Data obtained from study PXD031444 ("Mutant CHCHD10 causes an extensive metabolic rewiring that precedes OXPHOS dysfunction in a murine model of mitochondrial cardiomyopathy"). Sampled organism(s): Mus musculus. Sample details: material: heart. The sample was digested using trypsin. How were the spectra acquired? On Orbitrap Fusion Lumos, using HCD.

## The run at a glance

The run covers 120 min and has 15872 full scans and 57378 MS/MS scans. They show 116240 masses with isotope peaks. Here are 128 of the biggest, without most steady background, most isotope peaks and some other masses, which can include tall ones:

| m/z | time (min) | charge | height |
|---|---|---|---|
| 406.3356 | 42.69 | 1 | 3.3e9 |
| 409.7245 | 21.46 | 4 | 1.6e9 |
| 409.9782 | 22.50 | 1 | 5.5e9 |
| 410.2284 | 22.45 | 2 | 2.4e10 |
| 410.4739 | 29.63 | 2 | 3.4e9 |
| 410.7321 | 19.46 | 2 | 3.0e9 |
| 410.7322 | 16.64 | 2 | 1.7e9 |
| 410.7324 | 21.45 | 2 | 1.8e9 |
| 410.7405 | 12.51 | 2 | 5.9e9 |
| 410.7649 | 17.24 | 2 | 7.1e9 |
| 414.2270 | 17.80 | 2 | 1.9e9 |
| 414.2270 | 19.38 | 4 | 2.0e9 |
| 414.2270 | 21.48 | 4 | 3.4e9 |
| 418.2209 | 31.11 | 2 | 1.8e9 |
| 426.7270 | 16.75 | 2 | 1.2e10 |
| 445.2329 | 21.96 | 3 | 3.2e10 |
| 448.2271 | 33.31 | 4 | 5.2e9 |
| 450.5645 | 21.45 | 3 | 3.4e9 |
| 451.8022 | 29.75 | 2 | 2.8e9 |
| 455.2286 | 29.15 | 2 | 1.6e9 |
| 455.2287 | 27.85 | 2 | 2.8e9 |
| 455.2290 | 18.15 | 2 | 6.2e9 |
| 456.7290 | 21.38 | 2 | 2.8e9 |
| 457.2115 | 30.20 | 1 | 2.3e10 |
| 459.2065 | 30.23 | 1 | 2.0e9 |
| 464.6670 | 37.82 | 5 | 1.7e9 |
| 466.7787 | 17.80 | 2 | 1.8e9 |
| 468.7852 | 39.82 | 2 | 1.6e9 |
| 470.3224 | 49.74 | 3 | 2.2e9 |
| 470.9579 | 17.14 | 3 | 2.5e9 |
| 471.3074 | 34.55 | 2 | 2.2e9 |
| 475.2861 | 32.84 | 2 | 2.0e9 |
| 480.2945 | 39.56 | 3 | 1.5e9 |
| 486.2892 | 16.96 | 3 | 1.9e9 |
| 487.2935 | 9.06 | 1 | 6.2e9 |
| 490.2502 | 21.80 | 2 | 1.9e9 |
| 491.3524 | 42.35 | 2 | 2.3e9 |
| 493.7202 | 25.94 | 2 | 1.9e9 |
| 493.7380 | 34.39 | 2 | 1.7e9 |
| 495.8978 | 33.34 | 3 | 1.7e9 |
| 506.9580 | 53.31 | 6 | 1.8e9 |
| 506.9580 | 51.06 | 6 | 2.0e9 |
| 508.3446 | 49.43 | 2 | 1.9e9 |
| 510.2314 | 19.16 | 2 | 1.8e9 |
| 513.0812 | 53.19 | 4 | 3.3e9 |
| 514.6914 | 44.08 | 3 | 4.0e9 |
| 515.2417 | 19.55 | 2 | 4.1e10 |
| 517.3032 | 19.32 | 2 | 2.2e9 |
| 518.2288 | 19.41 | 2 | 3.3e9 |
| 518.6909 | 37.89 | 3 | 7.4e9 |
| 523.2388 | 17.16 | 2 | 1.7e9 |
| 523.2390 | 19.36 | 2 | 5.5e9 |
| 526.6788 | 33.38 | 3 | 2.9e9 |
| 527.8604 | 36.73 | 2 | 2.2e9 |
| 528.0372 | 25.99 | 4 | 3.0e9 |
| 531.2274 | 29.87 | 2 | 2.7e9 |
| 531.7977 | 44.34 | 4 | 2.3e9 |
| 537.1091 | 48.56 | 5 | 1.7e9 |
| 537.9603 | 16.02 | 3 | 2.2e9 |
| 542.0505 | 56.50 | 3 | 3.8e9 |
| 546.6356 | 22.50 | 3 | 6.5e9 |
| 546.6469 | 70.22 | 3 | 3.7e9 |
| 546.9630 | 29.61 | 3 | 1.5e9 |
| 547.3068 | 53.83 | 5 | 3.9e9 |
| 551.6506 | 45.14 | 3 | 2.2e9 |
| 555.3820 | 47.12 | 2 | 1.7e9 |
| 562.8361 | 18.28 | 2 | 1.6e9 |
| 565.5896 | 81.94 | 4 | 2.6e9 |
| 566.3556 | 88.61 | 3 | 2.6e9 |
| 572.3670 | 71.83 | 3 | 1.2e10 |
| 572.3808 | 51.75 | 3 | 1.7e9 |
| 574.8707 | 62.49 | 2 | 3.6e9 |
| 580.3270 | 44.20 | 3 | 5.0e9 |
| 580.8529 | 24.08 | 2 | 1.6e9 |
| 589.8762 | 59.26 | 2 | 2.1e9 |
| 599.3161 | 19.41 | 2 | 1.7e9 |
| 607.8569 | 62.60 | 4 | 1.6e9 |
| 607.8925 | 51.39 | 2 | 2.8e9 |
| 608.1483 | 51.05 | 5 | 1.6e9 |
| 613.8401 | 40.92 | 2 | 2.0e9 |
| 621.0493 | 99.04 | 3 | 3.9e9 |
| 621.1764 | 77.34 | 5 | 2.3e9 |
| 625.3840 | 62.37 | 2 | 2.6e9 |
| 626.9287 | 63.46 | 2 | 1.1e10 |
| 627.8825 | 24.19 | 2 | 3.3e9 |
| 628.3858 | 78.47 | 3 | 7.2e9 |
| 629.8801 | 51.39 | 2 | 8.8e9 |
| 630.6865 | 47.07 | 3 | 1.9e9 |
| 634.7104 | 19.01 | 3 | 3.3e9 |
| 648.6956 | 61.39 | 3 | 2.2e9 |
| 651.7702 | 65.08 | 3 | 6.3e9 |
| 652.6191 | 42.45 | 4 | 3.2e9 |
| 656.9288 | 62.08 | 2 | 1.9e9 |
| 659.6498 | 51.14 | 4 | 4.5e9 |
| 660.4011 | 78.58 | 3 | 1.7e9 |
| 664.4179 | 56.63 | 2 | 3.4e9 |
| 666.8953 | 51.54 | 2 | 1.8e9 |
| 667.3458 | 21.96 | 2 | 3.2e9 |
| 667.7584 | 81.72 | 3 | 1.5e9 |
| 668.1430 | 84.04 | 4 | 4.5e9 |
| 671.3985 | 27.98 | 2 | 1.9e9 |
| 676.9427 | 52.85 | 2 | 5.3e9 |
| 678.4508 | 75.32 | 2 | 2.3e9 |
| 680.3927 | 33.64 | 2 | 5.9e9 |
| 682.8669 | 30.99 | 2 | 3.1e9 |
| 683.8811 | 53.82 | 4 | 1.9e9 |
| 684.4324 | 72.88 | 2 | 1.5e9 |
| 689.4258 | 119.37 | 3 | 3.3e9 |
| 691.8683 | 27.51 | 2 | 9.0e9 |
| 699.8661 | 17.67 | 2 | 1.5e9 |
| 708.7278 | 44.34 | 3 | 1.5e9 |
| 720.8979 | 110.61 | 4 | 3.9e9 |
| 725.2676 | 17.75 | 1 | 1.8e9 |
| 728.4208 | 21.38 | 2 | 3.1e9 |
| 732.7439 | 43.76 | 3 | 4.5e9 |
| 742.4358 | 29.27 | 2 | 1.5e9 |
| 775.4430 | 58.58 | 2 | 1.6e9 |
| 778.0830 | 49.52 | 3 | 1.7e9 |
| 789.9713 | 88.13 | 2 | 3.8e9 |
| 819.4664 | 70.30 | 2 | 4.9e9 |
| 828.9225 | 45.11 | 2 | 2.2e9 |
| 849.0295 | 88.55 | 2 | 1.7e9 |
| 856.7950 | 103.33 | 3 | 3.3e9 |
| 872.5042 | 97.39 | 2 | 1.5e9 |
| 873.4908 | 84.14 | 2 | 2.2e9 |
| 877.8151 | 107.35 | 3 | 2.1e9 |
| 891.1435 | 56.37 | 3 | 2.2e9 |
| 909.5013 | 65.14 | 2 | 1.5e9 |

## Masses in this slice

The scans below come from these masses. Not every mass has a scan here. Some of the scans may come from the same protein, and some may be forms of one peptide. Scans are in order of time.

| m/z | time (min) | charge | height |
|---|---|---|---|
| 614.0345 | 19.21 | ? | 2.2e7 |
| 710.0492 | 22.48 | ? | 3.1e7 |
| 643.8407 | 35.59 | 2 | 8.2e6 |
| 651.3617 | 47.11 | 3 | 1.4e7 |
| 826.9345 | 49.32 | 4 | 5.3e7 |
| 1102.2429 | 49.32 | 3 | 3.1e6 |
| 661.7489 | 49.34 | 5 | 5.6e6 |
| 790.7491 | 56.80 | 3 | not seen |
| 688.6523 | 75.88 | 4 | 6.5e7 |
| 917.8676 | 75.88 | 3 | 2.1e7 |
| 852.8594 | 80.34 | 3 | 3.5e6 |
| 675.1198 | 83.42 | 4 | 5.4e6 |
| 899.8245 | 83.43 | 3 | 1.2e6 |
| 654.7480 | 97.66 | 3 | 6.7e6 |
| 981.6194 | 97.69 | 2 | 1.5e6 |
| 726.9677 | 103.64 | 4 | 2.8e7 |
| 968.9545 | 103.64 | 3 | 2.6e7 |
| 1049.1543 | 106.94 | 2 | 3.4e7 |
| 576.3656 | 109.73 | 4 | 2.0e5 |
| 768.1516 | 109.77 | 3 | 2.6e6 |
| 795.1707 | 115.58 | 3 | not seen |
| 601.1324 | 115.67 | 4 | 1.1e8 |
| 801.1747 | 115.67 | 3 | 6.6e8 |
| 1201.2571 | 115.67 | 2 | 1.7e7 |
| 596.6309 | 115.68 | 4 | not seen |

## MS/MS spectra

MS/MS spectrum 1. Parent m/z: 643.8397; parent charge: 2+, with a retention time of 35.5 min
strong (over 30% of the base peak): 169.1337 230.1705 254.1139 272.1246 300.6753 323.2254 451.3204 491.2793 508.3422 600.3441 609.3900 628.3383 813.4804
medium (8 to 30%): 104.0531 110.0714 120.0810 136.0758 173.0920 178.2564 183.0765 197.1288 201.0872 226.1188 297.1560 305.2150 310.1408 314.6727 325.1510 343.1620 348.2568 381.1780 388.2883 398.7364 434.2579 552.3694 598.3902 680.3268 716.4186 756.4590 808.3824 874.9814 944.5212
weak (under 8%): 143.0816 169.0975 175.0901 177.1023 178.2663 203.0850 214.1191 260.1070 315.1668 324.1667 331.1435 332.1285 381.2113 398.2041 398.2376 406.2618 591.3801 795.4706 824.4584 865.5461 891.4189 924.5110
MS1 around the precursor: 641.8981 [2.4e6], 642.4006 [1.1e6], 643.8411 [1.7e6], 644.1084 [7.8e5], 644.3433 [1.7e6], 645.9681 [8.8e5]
Proposed sequence: EAAAMGFTGK[+304.2071], probability 99%
Fragment annotation:
609.3900,y3
508.3422,y2
813.4804,y5
451.3204,y1
272.1246,b3
254.1139,b3-H2O
325.1510,b4-H2O
944.5212,y6
756.4590,y4
201.0872,b2
343.1620,b4
305.2150,cleaved tag
120.0810,immonium F
104.0531,immonium M
173.0920,a2
183.0765,b2-H2O
214.1191,int(AAA)
175.0901,int(AM-CO)
398.2376,y5-H2O^2
203.0850,int(AM)
315.1668,a4
260.1070,int(AMG)
331.1435,int(AAMG)
143.0816,int(AA)
591.3801,y3-H2O
795.4706,y5-H2O

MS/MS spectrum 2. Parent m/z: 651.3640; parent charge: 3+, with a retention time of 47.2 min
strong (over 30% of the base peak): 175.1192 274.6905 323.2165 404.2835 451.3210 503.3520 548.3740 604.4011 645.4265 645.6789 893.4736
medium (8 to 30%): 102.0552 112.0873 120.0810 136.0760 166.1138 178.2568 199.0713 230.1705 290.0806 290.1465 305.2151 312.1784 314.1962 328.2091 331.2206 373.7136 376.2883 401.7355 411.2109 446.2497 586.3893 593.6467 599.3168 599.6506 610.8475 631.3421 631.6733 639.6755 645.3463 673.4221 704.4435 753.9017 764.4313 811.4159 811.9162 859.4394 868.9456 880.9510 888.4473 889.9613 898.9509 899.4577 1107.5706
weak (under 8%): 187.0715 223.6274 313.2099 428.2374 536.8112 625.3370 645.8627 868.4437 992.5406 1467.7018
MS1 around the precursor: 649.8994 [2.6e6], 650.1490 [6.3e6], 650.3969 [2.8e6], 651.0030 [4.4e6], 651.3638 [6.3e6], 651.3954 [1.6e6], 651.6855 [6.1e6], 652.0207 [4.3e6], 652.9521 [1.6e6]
Proposed sequence: [+304.2071]-VVTC[+57.0215]EVDAEPPK[+304.2071], probability 99%
Fragment annotation:
323.2165,y3^2
548.3740,y2
645.4265,y3
451.3210,y1
893.4736,b5
503.3520,b2
645.6789,precursor-NH3^3
274.6905,y2^2
404.2835,b1
604.4011,b3
764.4313,b4
1107.5706,b7
290.0806,int(C[+57.0215]E)
305.2151,cleaved tag
102.0552,immonium E
586.3893,b3-H2O
376.2883,a1
187.0715,int(DA)
992.5406,b6

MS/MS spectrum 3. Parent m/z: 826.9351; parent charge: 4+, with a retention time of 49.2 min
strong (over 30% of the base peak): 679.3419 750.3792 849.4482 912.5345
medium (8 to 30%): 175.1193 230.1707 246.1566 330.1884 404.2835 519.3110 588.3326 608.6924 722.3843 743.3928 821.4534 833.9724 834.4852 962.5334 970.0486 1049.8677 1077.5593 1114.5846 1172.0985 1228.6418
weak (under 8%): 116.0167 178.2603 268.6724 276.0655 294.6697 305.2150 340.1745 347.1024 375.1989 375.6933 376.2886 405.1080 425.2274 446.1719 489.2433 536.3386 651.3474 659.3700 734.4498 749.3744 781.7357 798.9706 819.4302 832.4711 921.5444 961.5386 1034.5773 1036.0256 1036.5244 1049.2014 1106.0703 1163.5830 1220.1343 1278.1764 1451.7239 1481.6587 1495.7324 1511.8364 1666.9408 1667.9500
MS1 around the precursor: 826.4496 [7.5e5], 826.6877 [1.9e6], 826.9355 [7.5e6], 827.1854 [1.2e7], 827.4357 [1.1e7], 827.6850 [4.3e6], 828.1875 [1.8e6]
Proposed sequence: [+304.2071]-VDC[+57.0215]AVLDC[+57.0215]EDGVAENK[+304.2071]K[+304.2071]NEAR, probability 99%
Fragment annotation:
750.3792,b4
849.4482,b5
679.3419,b3
912.5345,y11^2
519.3110,b2
834.4852,y9^2
404.2835,b1
608.6924,y11^3
246.1566,y2
1114.5846,y14^2
970.0486,y12^2
1172.0985,y15^2
1077.5593,b7
722.3843,a4
1228.6418,y16^2
175.1193,y1
962.5334,b6
743.3928,y14^3
821.4534,a5
305.2150,cleaved tag
1034.5773,y13^2
798.9706,y8^2
734.4498,y7^2
276.0655,int(DC[+57.0215])
489.2433,y4
651.3474,a3
1163.5830,y15-NH3^2
819.4302,y16^3
376.2886,a1
781.7357,y15^3
1220.1343,y16-NH3^2
347.1024,int(DC[+57.0215]A)
1481.6587,b10
405.1080,int(DC[+57.0215]E)
921.5444,y5
375.1989,y3
1106.0703,y14-NH3^2
446.1719,int(DC[+57.0215]AV)
961.5386,y12-NH3^2
1278.1764,y17^2

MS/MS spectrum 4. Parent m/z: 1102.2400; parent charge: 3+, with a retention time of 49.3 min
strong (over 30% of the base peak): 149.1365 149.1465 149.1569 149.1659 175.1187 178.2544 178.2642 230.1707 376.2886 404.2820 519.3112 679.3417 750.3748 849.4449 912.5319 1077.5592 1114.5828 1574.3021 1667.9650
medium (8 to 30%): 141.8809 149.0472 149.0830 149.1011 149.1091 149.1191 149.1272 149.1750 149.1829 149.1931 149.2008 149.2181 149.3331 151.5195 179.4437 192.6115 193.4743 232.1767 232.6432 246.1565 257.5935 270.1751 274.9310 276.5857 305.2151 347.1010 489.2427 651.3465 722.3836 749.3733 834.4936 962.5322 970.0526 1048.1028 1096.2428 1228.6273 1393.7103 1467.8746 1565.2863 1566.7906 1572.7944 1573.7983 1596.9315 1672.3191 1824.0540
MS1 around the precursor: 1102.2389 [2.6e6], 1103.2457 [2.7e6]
The same neutral mass as scan 3, in a different charge state and at about the same time. The peaks in common include that scan's y1, y2, y4, y9^2, y11^2, y12^2, y14^2 and y16^2.
Proposed sequence: [+304.2071]-VDC[+57.0215]AVLDC[+57.0215]EDGVAENK[+304.2071]K[+304.2071]NEAR, probability 99%
Fragment annotation:
912.5319,y11^2
750.3748,b4
849.4449,b5
519.3112,b2
404.2820,b1
1114.5828,y14^2
679.3417,b3
1077.5592,b7
376.2886,a1
175.1187,y1
1667.9650,y9
305.2151,cleaved tag
246.1565,y2
834.4936,y9^2
1467.8746,y7
1824.0540,y11
962.5322,b6
1228.6273,y16^2
722.3836,a4
1596.9315,y8
1393.7103,y19^2
651.3465,a3
347.1010,int(DC[+57.0215]A)
489.2427,y4
970.0526,y12^2
1096.2428,precursor-H2O^3

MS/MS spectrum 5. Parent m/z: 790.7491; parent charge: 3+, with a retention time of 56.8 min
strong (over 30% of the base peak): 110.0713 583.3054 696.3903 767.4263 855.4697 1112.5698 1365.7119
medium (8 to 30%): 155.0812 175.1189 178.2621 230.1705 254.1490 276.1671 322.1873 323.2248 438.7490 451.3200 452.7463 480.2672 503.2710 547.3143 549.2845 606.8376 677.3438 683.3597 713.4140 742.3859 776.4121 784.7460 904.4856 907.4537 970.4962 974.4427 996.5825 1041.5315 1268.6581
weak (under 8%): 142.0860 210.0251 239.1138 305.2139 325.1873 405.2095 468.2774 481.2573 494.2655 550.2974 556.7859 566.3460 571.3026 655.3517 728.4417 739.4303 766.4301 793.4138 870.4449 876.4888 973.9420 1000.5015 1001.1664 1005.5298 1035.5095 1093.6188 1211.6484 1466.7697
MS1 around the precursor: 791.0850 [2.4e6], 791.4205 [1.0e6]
Proposed sequence: [+304.2071]-YDIAHTPGVAADLSHIETR, probability 99%
Fragment annotation:
767.4263,b4
1365.7119,y13
110.0713,immonium H
583.3054,b2
1112.5698,y10
696.3903,b3
855.4697,y7
452.7463,b5^2
1041.5315,y9
276.1671,y2
503.2710,b6^2
175.1189,y1
784.7460,precursor-H2O^3
970.4962,y8
1268.6581,y12
742.3859,y6
904.4856,b5
322.1873,int(IAH)
683.3597,y13^2
155.0812,int(PG)
254.1490,int(PGV)
239.1138,int(HT)
655.3517,y5
793.4138,y15-H2O^2
305.2139,cleaved tag
876.4888,a5
556.7859,y10^2
571.3026,b8-H2O^2
1466.7697,y14
494.2655,b6-H2O^2
739.4303,a4
1005.5298,b6
405.2095,y3
1211.6484,y11
325.1873,int(PGVA)
468.2774,b1

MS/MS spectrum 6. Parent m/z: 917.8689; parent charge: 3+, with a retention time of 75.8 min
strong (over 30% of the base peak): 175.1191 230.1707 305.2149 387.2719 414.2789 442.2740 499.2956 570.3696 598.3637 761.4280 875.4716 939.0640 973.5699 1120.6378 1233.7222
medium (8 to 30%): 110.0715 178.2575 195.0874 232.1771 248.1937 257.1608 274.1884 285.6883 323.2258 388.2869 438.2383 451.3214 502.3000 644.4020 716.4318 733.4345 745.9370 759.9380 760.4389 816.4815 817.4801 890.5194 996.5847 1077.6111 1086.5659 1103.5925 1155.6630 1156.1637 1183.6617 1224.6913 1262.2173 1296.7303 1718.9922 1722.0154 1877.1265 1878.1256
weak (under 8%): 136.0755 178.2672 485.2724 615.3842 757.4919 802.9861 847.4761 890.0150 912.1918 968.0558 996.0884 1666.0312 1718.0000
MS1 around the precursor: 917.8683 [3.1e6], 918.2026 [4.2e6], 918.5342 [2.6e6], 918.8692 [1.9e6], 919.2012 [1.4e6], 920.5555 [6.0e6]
Proposed sequence: [+304.2071]-HGVYNPNK[+304.2071]IFGVTTLDIVR, probability 99%
Fragment annotation:
387.2719,y3
1120.6378,y10
875.4716,b5
442.2740,b1
175.1191,y1
598.3637,b3
414.2789,a1
499.2956,b2
305.2149,cleaved tag
973.5699,y9
1233.7222,y11
570.3696,a3
939.0640,y14^2
761.4280,b4
817.4801,y7
760.4389,b8^2 isotope
759.9380,b8^2
1156.1637,y18^2 isotope
1878.1256,y14 isotope
110.0715,immonium H
274.1884,y2
644.4020,int(PNK[+304.2071])
502.3000,y4
1877.1265,y14
1077.6111,y16^2
996.5847,y15^2 isotope
816.4815,b9^2
438.2383,b5^2
733.4345,a4
716.4318,y6
890.5194,b10^2 isotope
257.1608,y2-NH3
1086.5659,b7
1155.6630,y18^2
136.0755,immonium Y
485.2724,y4-NH3
757.4919,int(PNK[+304.2071]I)
615.3842,y5
847.4761,a5
996.0884,y15^2
912.1918,precursor-NH3^3
968.0558,b12^2
890.0150,b10^2
1666.0312,y12

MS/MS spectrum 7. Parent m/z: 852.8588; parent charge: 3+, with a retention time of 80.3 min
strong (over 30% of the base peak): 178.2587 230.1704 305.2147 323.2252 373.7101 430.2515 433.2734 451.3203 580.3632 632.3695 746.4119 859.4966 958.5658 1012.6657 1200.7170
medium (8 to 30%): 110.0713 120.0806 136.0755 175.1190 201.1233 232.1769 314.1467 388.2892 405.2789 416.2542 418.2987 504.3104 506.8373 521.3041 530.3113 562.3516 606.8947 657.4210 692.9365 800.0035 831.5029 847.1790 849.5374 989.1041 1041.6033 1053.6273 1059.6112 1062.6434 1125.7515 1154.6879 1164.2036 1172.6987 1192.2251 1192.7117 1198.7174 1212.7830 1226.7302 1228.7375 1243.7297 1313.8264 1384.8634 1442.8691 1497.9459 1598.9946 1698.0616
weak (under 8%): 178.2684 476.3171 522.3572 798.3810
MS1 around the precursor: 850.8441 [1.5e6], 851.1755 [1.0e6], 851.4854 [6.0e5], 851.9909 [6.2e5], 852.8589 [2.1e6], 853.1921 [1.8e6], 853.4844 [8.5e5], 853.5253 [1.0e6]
Proposed sequence: [+304.2071]-QAQNIVTLATSIK[+304.2071]EK[+304.2071], probability 99%
Fragment annotation:
746.4119,b4
433.2734,b1
859.4966,b5
451.3203,y1
958.5658,b6
305.2147,cleaved tag
632.3695,b3
580.3632,y2
1012.6657,y3
504.3104,b2
1384.8634,y7
1313.8264,y6
1059.6112,b7
1212.7830,y5
1154.6879,b8-H2O
1125.7515,y4
1243.7297,b9
1598.9946,y9
1172.6987,b8
692.9365,y7^2
1041.6033,b7-H2O
657.4210,y6^2
405.2789,a1
606.8947,y5^2
506.8373,y3^2
1053.6273,b14^2
831.5029,a5
849.5374,y10^2
1698.0616,y10
989.1041,b13^2
847.1790,precursor-NH3^3
1062.6434,y14^2
314.1467,int(AQN)
800.0035,y9^2
1497.9459,y8
562.3516,y2-H2O
201.1233,int(VT)
476.3171,a2

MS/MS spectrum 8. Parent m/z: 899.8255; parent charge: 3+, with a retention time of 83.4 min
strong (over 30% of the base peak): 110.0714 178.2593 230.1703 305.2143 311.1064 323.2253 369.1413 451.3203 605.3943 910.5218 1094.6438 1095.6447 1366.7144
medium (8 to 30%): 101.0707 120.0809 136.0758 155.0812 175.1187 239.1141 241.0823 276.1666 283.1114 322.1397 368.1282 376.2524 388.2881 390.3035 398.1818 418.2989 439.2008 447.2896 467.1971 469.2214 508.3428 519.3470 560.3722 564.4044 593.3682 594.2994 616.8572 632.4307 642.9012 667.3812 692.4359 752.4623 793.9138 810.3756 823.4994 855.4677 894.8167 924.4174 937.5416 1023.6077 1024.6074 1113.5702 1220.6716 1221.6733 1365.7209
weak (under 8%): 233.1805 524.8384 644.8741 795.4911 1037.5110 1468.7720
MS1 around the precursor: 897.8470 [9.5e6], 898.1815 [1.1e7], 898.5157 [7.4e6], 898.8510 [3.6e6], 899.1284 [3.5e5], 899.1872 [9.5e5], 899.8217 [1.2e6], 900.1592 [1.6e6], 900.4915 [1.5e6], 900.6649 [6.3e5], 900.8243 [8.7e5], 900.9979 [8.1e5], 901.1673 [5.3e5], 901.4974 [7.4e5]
Relative to scan 5, the neutral mass is about 327.23 Da heavier. Recurring here: scan 5's y1, y2, y7 and y13. Shifted by that mass: scan 5's b1 to 795.4911 (b4 here), b2 to 910.5218 (b5 here), b3 to 1023.6077 (b6 here), b4 to 1094.6438 (b7 here).
Proposed sequence: [+304.2071]-LTLYDIAHTPGVAADLSHIETR, probability 99%
Fragment annotation:
110.0714,immonium H
910.5218,b5
305.2143,cleaved tag
1095.6447,b7 isotope
1094.6438,b7
136.0758,immonium Y
855.4677,y7
632.4307,b3
1365.7209,y13
175.1187,y1
418.2989,b1
1024.6074,b6 isotope
276.1666,y2
1023.6077,b6
519.3470,b2
390.3035,a1
795.4911,b4

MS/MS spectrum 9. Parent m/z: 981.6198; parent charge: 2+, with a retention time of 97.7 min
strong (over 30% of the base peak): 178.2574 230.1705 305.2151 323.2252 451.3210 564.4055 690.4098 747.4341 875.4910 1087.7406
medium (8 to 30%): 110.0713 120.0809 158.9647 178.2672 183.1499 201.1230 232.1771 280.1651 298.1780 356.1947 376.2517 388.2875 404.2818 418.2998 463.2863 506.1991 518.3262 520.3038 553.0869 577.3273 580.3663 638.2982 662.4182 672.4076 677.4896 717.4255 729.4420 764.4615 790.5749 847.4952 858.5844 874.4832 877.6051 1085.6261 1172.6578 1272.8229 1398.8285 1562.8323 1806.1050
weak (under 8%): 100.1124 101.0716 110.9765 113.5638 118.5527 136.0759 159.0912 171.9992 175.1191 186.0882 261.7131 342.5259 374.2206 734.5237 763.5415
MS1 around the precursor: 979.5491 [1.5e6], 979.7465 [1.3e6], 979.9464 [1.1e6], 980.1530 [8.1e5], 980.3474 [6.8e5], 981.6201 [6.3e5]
Proposed sequence: [+304.2071]-ASGGIGQPLSLLLK[+304.2071], probability 99%
Fragment annotation:
875.4910,b7
451.3210,y1
1087.7406,y7
564.4055,y2
305.2151,cleaved tag
690.4098,b5
747.4341,b6
577.3273,b4
376.2517,b1
847.4952,a7
677.4896,y3
1172.6578,b10
877.6051,y5
662.4182,a5
790.5749,y4
1398.8285,b12
463.2863,b2
1085.6261,b9
520.3038,b3
356.1947,int(GIGQ)
1272.8229,y9
298.1780,int(PLS)
280.1651,int(PLS-H2O)
201.1230,int(LS)
672.4076,b5-H2O
186.0882,int(GQ)
101.0716,immonium Q

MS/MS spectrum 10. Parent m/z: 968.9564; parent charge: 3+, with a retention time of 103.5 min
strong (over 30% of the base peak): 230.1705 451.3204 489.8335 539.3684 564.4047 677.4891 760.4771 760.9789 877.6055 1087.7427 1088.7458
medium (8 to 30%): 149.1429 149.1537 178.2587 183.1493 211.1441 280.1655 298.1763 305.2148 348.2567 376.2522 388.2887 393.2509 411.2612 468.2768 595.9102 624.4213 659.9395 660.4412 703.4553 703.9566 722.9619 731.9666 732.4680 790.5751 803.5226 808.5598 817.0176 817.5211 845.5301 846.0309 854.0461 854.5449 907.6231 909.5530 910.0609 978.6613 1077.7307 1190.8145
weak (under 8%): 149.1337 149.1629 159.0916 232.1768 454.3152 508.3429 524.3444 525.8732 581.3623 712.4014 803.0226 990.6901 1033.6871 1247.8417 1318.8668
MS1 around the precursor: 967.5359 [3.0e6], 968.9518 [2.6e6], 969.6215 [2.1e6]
Relative to scan 9, the neutral mass is about 942.62 Da heavier. Recurring here: that scan's b1, y1, y2, y3, y4, y5 and y7.
Proposed sequence: [+304.2071]-AK[+304.2071]VAVLGASGGIGQPLSLLLK[+304.2071], probability 99%
Fragment annotation:
451.3204,y1
564.4047,y2
760.9789,b11^2 isotope
760.4771,b11^2
677.4891,y3
539.3684,b5^2
1088.7458,y7 isotope
1087.7427,y7
877.6055,y5
489.8335,b4^2
595.9102,b6^2
624.4213,b7^2
660.4412,b8^2 isotope
659.9395,b8^2
978.6613,b4
298.1763,int(PLS)
846.0309,b13^2 isotope
790.5751,y4
305.2148,cleaved tag
1077.7307,b5
183.1493,int(PL-CO)
703.9566,b9^2 isotope
910.0609,b14^2 isotope
907.6231,b3
817.5211,b12^2 isotope
845.5301,b13^2
817.0176,b12^2
280.1655,int(PLS-H2O)
732.4680,b10^2 isotope
909.5530,b14^2
211.1441,int(PL)
703.4553,b9^2
376.2522,b1
1190.8145,b6
808.5598,b2
348.2567,a1
411.2612,int(PLSL)
722.9619,b10-H2O^2
731.9666,b10^2
454.3152,b3^2
524.3444,int(PLSLL)
1318.8668,b8
1247.8417,b7
990.6901,y6

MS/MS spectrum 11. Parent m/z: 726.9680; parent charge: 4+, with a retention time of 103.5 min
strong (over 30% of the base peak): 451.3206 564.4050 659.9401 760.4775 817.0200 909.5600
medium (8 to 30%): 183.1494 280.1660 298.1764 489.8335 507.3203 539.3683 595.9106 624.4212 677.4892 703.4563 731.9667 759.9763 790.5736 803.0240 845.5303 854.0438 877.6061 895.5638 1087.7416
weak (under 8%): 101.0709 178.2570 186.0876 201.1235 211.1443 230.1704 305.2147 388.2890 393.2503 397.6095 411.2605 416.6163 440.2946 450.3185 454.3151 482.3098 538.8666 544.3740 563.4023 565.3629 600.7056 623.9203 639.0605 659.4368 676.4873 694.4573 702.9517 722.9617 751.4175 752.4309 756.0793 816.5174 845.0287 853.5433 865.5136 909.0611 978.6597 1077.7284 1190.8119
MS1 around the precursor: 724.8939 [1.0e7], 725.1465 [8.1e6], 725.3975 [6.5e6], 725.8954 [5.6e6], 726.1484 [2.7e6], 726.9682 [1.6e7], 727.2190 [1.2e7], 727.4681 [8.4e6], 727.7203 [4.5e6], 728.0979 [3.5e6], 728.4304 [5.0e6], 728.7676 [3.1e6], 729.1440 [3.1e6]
The same neutral mass as scan 10, in a different charge state and at about the same time. The peaks in common include scan 10's b13^2, b14^2, y1, y2, y3, y4, y5 and y7.
Proposed sequence: [+304.2071]-AK[+304.2071]VAVLGASGGIGQPLSLLLK[+304.2071], probability 99%
Fragment annotation:
760.4775,b11^2
564.4050,y2
451.3206,y1
909.5600,b14^2
817.0200,b12^2
659.9401,b8^2
677.4892,y3
539.3683,b5^2
280.1660,int(PLS-H2O)
595.9106,b6^2
845.5303,b13^2
624.4212,b7^2
703.4563,b9^2
877.6061,y5
183.1494,int(PL-CO)
731.9667,b10^2
298.1764,int(PLS)
489.8335,b4^2
790.5736,y4
1087.7416,y7
722.9617,b10-H2O^2
211.1443,int(PL)
1077.7284,b5
201.1235,int(LS)
305.2147,cleaved tag
454.3151,b3^2
411.2605,int(PLSL)
1190.8119,b6
544.3740,y7^2
186.0876,int(GQ)
694.4573,b9-H2O^2
978.6597,b4
101.0709,immonium Q

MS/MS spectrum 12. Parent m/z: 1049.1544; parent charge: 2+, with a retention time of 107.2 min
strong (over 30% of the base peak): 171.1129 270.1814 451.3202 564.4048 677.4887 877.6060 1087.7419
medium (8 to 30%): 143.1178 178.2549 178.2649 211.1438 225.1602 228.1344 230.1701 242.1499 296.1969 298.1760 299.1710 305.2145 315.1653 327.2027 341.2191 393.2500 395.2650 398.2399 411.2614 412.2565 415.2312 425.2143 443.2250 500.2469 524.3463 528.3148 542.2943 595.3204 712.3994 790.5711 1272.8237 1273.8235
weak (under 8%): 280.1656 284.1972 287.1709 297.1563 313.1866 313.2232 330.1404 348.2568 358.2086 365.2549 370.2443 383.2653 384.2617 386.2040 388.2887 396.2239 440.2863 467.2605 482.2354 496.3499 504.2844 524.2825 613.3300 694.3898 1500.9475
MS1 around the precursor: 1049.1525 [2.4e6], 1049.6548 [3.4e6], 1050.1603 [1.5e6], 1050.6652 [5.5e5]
Against scan 9, this peptide measures about 135.07 Da heavier. Recurring here: that scan's y1, y2, y3, y4, y5, y7 and y9. Moved by the same mass: scan 9's b4 to 712.3994 (b9 here).
Proposed sequence: VAVLGASGGIGQPLSLLLK[+304.2071], probability 99%
Fragment annotation:
451.3202,y1
1087.7419,y7
564.4048,y2
677.4887,y3
270.1814,b3
171.1129,b2
877.6060,y5
790.5711,y4
299.1710,int(IGQ)
341.2191,int(AVLG)
1273.8235,y9 isotope
411.2614,int(PLSL)
712.3994,b9
298.1760,int(PLS)
1272.8237,y9
228.1344,int(GGI)
305.2145,cleaved tag
143.1178,a2
524.3463,int(PLSLL)
211.1438,int(PL)
242.1499,int(LGA)
315.1653,int(SGGI)
383.2653,b4
440.2863,b5
694.3898,b9-H2O
280.1656,int(PLS-H2O)
396.2239,int(IGQP)
365.2549,b4-H2O
284.1972,int(AVL)

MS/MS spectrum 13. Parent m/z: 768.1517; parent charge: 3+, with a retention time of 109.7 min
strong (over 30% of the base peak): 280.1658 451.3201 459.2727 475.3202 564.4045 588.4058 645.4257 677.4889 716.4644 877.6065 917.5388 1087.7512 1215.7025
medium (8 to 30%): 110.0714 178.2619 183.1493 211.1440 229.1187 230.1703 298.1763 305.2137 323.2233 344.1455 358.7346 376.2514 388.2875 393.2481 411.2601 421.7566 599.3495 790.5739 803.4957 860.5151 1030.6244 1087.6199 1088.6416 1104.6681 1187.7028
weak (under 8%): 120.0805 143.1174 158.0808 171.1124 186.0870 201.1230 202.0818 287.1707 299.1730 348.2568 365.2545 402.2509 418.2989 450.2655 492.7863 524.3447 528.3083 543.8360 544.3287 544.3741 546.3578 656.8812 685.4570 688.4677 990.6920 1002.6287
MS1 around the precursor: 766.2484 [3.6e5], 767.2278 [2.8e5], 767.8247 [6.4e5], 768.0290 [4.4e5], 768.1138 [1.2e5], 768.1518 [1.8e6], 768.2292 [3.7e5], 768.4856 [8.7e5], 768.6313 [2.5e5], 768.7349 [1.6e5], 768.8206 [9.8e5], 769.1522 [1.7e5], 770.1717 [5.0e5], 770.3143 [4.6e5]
Compared with scan 12, the neutral mass is about 205.14 Da heavier. Shared peaks include scan 12's y1, y2, y3, y4, y5 and y7. Moved by the same mass: scan 12's b2 to 376.2514 (b1 here), b3 to 475.3202 (b2 here), b4 to 588.4058 (b3 here), b5 to 645.4257 (b4 here), b9 to 917.5388 (b8 here).
Proposed sequence: [+304.2071]-AVLGASGGIGQPLSLLLK[+304.2071], probability 99%
Fragment annotation:
451.3201,y1
564.4045,y2
917.5388,b8
677.4889,y3
645.4257,b4
1215.7025,b11
280.1658,int(PLS-H2O)
475.3202,b2
716.4644,b5
588.4058,b3
877.6065,y5
1087.7512,y7
298.1763,int(PLS)
1030.6244,b9
183.1493,int(PL-CO)
376.2514,b1
790.5739,y4
803.4957,b6
860.5151,b7
211.1440,int(PL)
411.2601,int(PLSL)
305.2137,cleaved tag
1187.7028,a11
524.3447,int(PLSLL)
202.0818,int(SGG)
348.2568,a1
201.1230,int(LS)
186.0870,int(GQ)
171.1124,int(LG)
299.1730,int(IGQ)
990.6920,y6
143.1174,int(LG-CO)
688.4677,a5
1002.6287,a9
544.3741,y7^2

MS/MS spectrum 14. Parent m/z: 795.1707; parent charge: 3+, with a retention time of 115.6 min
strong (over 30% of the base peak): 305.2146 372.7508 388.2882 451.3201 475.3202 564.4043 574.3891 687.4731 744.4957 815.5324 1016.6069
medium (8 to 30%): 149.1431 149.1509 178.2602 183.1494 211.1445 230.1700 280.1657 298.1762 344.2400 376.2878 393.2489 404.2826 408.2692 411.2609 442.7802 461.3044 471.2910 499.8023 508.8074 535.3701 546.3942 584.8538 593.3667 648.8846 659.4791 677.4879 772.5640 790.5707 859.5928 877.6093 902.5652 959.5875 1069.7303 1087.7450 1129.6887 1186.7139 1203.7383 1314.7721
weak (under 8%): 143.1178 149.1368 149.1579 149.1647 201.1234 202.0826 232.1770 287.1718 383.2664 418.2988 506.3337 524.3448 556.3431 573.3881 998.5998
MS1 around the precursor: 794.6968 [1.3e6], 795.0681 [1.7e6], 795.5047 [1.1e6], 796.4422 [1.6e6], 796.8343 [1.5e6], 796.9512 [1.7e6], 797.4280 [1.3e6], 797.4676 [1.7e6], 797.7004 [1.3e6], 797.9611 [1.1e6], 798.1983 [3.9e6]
Proposed sequence: no peptide assigned

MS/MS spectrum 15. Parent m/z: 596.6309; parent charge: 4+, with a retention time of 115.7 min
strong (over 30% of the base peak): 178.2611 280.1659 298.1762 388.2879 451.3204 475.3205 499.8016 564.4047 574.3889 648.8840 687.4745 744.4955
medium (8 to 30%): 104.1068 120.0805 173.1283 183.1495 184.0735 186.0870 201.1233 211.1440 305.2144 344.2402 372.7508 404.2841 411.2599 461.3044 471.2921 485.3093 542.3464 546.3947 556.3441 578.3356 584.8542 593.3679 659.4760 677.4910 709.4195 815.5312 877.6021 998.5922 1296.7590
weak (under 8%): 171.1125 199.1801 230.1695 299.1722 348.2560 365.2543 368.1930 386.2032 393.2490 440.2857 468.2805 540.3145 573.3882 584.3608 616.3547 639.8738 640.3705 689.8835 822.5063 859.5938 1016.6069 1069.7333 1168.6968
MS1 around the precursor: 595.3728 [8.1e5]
Relative to scan 12, the neutral mass is about 286.20 Da heavier. The peaks in common include that scan's y1, y2, y3 and y5. Shifted by that mass: that scan's b9 to 998.5922.
Proposed sequence: [+304.2071]-VAVLGAS[-18.0106]GGIGQPLSLLLK[+304.2071], probability 85%
Fragment annotation:
574.3889,b3
564.4047,y2
451.3204,y1
280.1659,int(PLS-H2O)
687.4745,b4
298.1762,int(PLS)
475.3205,b2
744.4955,b5
305.2144,cleaved tag
184.0735,int(S[-18.0106]GG)
677.4910,y3
1296.7590,b12
411.2599,int(PLSL)
546.3947,a3
815.5312,b6
404.2841,b1
998.5922,b9
659.4760,y3-H2O
877.6021,y5
1069.7333,y7-H2O
299.1722,int(IGQ)
1168.6968,b11
859.5938,y5-H2O

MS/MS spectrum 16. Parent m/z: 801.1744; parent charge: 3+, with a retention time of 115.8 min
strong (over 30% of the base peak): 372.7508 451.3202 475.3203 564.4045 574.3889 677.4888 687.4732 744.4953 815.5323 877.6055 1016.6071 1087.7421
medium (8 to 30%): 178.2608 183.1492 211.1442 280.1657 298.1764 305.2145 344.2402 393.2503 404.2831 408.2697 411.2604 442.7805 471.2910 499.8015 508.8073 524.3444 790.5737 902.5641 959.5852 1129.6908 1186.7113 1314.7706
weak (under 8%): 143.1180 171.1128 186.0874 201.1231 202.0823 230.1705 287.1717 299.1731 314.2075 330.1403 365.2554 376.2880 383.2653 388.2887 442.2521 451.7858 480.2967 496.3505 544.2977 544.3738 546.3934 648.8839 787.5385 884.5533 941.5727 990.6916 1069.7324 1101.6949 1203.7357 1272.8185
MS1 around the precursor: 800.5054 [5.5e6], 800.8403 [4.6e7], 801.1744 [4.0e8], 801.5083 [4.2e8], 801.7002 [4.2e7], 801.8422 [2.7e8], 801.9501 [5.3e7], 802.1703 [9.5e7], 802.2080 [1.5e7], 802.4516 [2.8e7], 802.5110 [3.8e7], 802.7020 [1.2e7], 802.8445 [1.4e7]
Against scan 12, this peptide measures about 304.21 Da heavier. The peaks in common include that scan's y1, y2, y3, y4, y5, y7 and y9. Moved by the same mass: that scan's b2 to 475.3203, b3 to 574.3889, b4 to 687.4732, b5 to 744.4953, b9 to 1016.6071.
Proposed sequence: [+304.2071]-VAVLGASGGIGQPLSLLLK[+304.2071], probability 99%
Fragment annotation:
451.3202,y1
564.4045,y2
1016.6071,b9
574.3889,b3
677.4888,y3
687.4732,b4
1087.7421,y7
815.5323,b6
744.4953,b5
877.6055,y5
475.3203,b2
280.1657,int(PLS-H2O)
404.2831,b1
183.1492,int(PL-CO)
298.1764,int(PLS)
1314.7706,b12
790.5737,y4
902.5641,b7
1129.6908,b10
211.1442,int(PL)
411.2604,int(PLSL)
959.5852,b8
1186.7113,b11
524.3444,int(PLSLL)
305.2145,cleaved tag
941.5727,b8-H2O
171.1128,int(AV)
143.1180,int(AV-CO)
546.3934,a3
376.2880,a1
299.1731,int(IGQ)
1272.8185,y9
544.3738,y7^2
202.0823,int(SGG)
990.6916,y6
186.0874,int(GQ)
201.1231,int(LS)
1101.6949,a10
314.2075,int(LSL)
884.5533,b7-H2O
1069.7324,y7-H2O
787.5385,a6

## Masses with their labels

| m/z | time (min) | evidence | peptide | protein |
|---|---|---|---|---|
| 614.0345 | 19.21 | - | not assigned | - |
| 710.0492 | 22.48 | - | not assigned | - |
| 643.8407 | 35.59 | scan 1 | EAAAMGFTGK[+304.2071] | Clybl |
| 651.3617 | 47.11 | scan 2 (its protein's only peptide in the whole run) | [+304.2071]-VVTC[+57.0215]EVDAEPPK[+304.2071] | Comtd1 (rests on one peptide) |
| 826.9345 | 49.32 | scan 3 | [+304.2071]-VDC[+57.0215]AVLDC[+57.0215]EDGVAENK[+304.2071]K[+304.2071]NEAR | Clybl |
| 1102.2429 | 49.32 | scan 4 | [+304.2071]-VDC[+57.0215]AVLDC[+57.0215]EDGVAENK[+304.2071]K[+304.2071]NEAR | Clybl |
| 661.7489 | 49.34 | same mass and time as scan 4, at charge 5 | [+304.2071]-VDC[+57.0215]AVLDC[+57.0215]EDGVAENK[+304.2071]K[+304.2071]NEAR | Clybl |
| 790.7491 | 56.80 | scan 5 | [+304.2071]-YDIAHTPGVAADLSHIETR | Mdh2 |
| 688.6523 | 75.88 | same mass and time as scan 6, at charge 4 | [+304.2071]-HGVYNPNK[+304.2071]IFGVTTLDIVR | Mdh2 |
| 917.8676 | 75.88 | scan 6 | [+304.2071]-HGVYNPNK[+304.2071]IFGVTTLDIVR | Mdh2 |
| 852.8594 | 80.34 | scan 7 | [+304.2071]-QAQNIVTLATSIK[+304.2071]EK[+304.2071] | Clybl |
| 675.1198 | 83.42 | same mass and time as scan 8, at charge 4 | [+304.2071]-LTLYDIAHTPGVAADLSHIETR | Mdh2 |
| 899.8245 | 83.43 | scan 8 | [+304.2071]-LTLYDIAHTPGVAADLSHIETR | Mdh2 |
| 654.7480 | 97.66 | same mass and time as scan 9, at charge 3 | [+304.2071]-ASGGIGQPLSLLLK[+304.2071] | Mdh2 |
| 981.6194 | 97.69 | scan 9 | [+304.2071]-ASGGIGQPLSLLLK[+304.2071] | Mdh2 |
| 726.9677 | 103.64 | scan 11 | [+304.2071]-AK[+304.2071]VAVLGASGGIGQPLSLLLK[+304.2071] | Mdh2 |
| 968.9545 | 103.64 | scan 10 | [+304.2071]-AK[+304.2071]VAVLGASGGIGQPLSLLLK[+304.2071] | Mdh2 |
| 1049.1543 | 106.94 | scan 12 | VAVLGASGGIGQPLSLLLK[+304.2071] | Mdh2 |
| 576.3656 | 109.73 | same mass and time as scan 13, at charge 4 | [+304.2071]-AVLGASGGIGQPLSLLLK[+304.2071] | Mdh2 |
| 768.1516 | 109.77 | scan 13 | [+304.2071]-AVLGASGGIGQPLSLLLK[+304.2071] | Mdh2 |
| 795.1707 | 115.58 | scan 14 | not assigned | - |
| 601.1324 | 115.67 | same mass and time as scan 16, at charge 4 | [+304.2071]-VAVLGASGGIGQPLSLLLK[+304.2071] | Mdh2 |
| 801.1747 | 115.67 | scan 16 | [+304.2071]-VAVLGASGGIGQPLSLLLK[+304.2071] | Mdh2 |
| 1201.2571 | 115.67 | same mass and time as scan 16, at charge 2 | [+304.2071]-VAVLGASGGIGQPLSLLLK[+304.2071] | Mdh2 |
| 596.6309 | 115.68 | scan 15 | [+304.2071]-VAVLGAS[-18.0106]GGIGQPLSLLLK[+304.2071] | Mdh2 |

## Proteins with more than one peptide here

- Scans 1, 3, 4 and 7: 3 peptides of Citramalyl-CoA lyase, mitochondrial (Clybl, Q8R4N0). These scans cover residues 65-85, 258-267 and 324-338 of its 338 residues.
- Scans 5, 6, 8, 9, 10, 11, 12, 13, 15 and 16: 7 peptides of Malate dehydrogenase, mitochondrial (Mdh2, P08249). These scans cover residues 25-45, 53-74 and 158-176 of its 338 residues.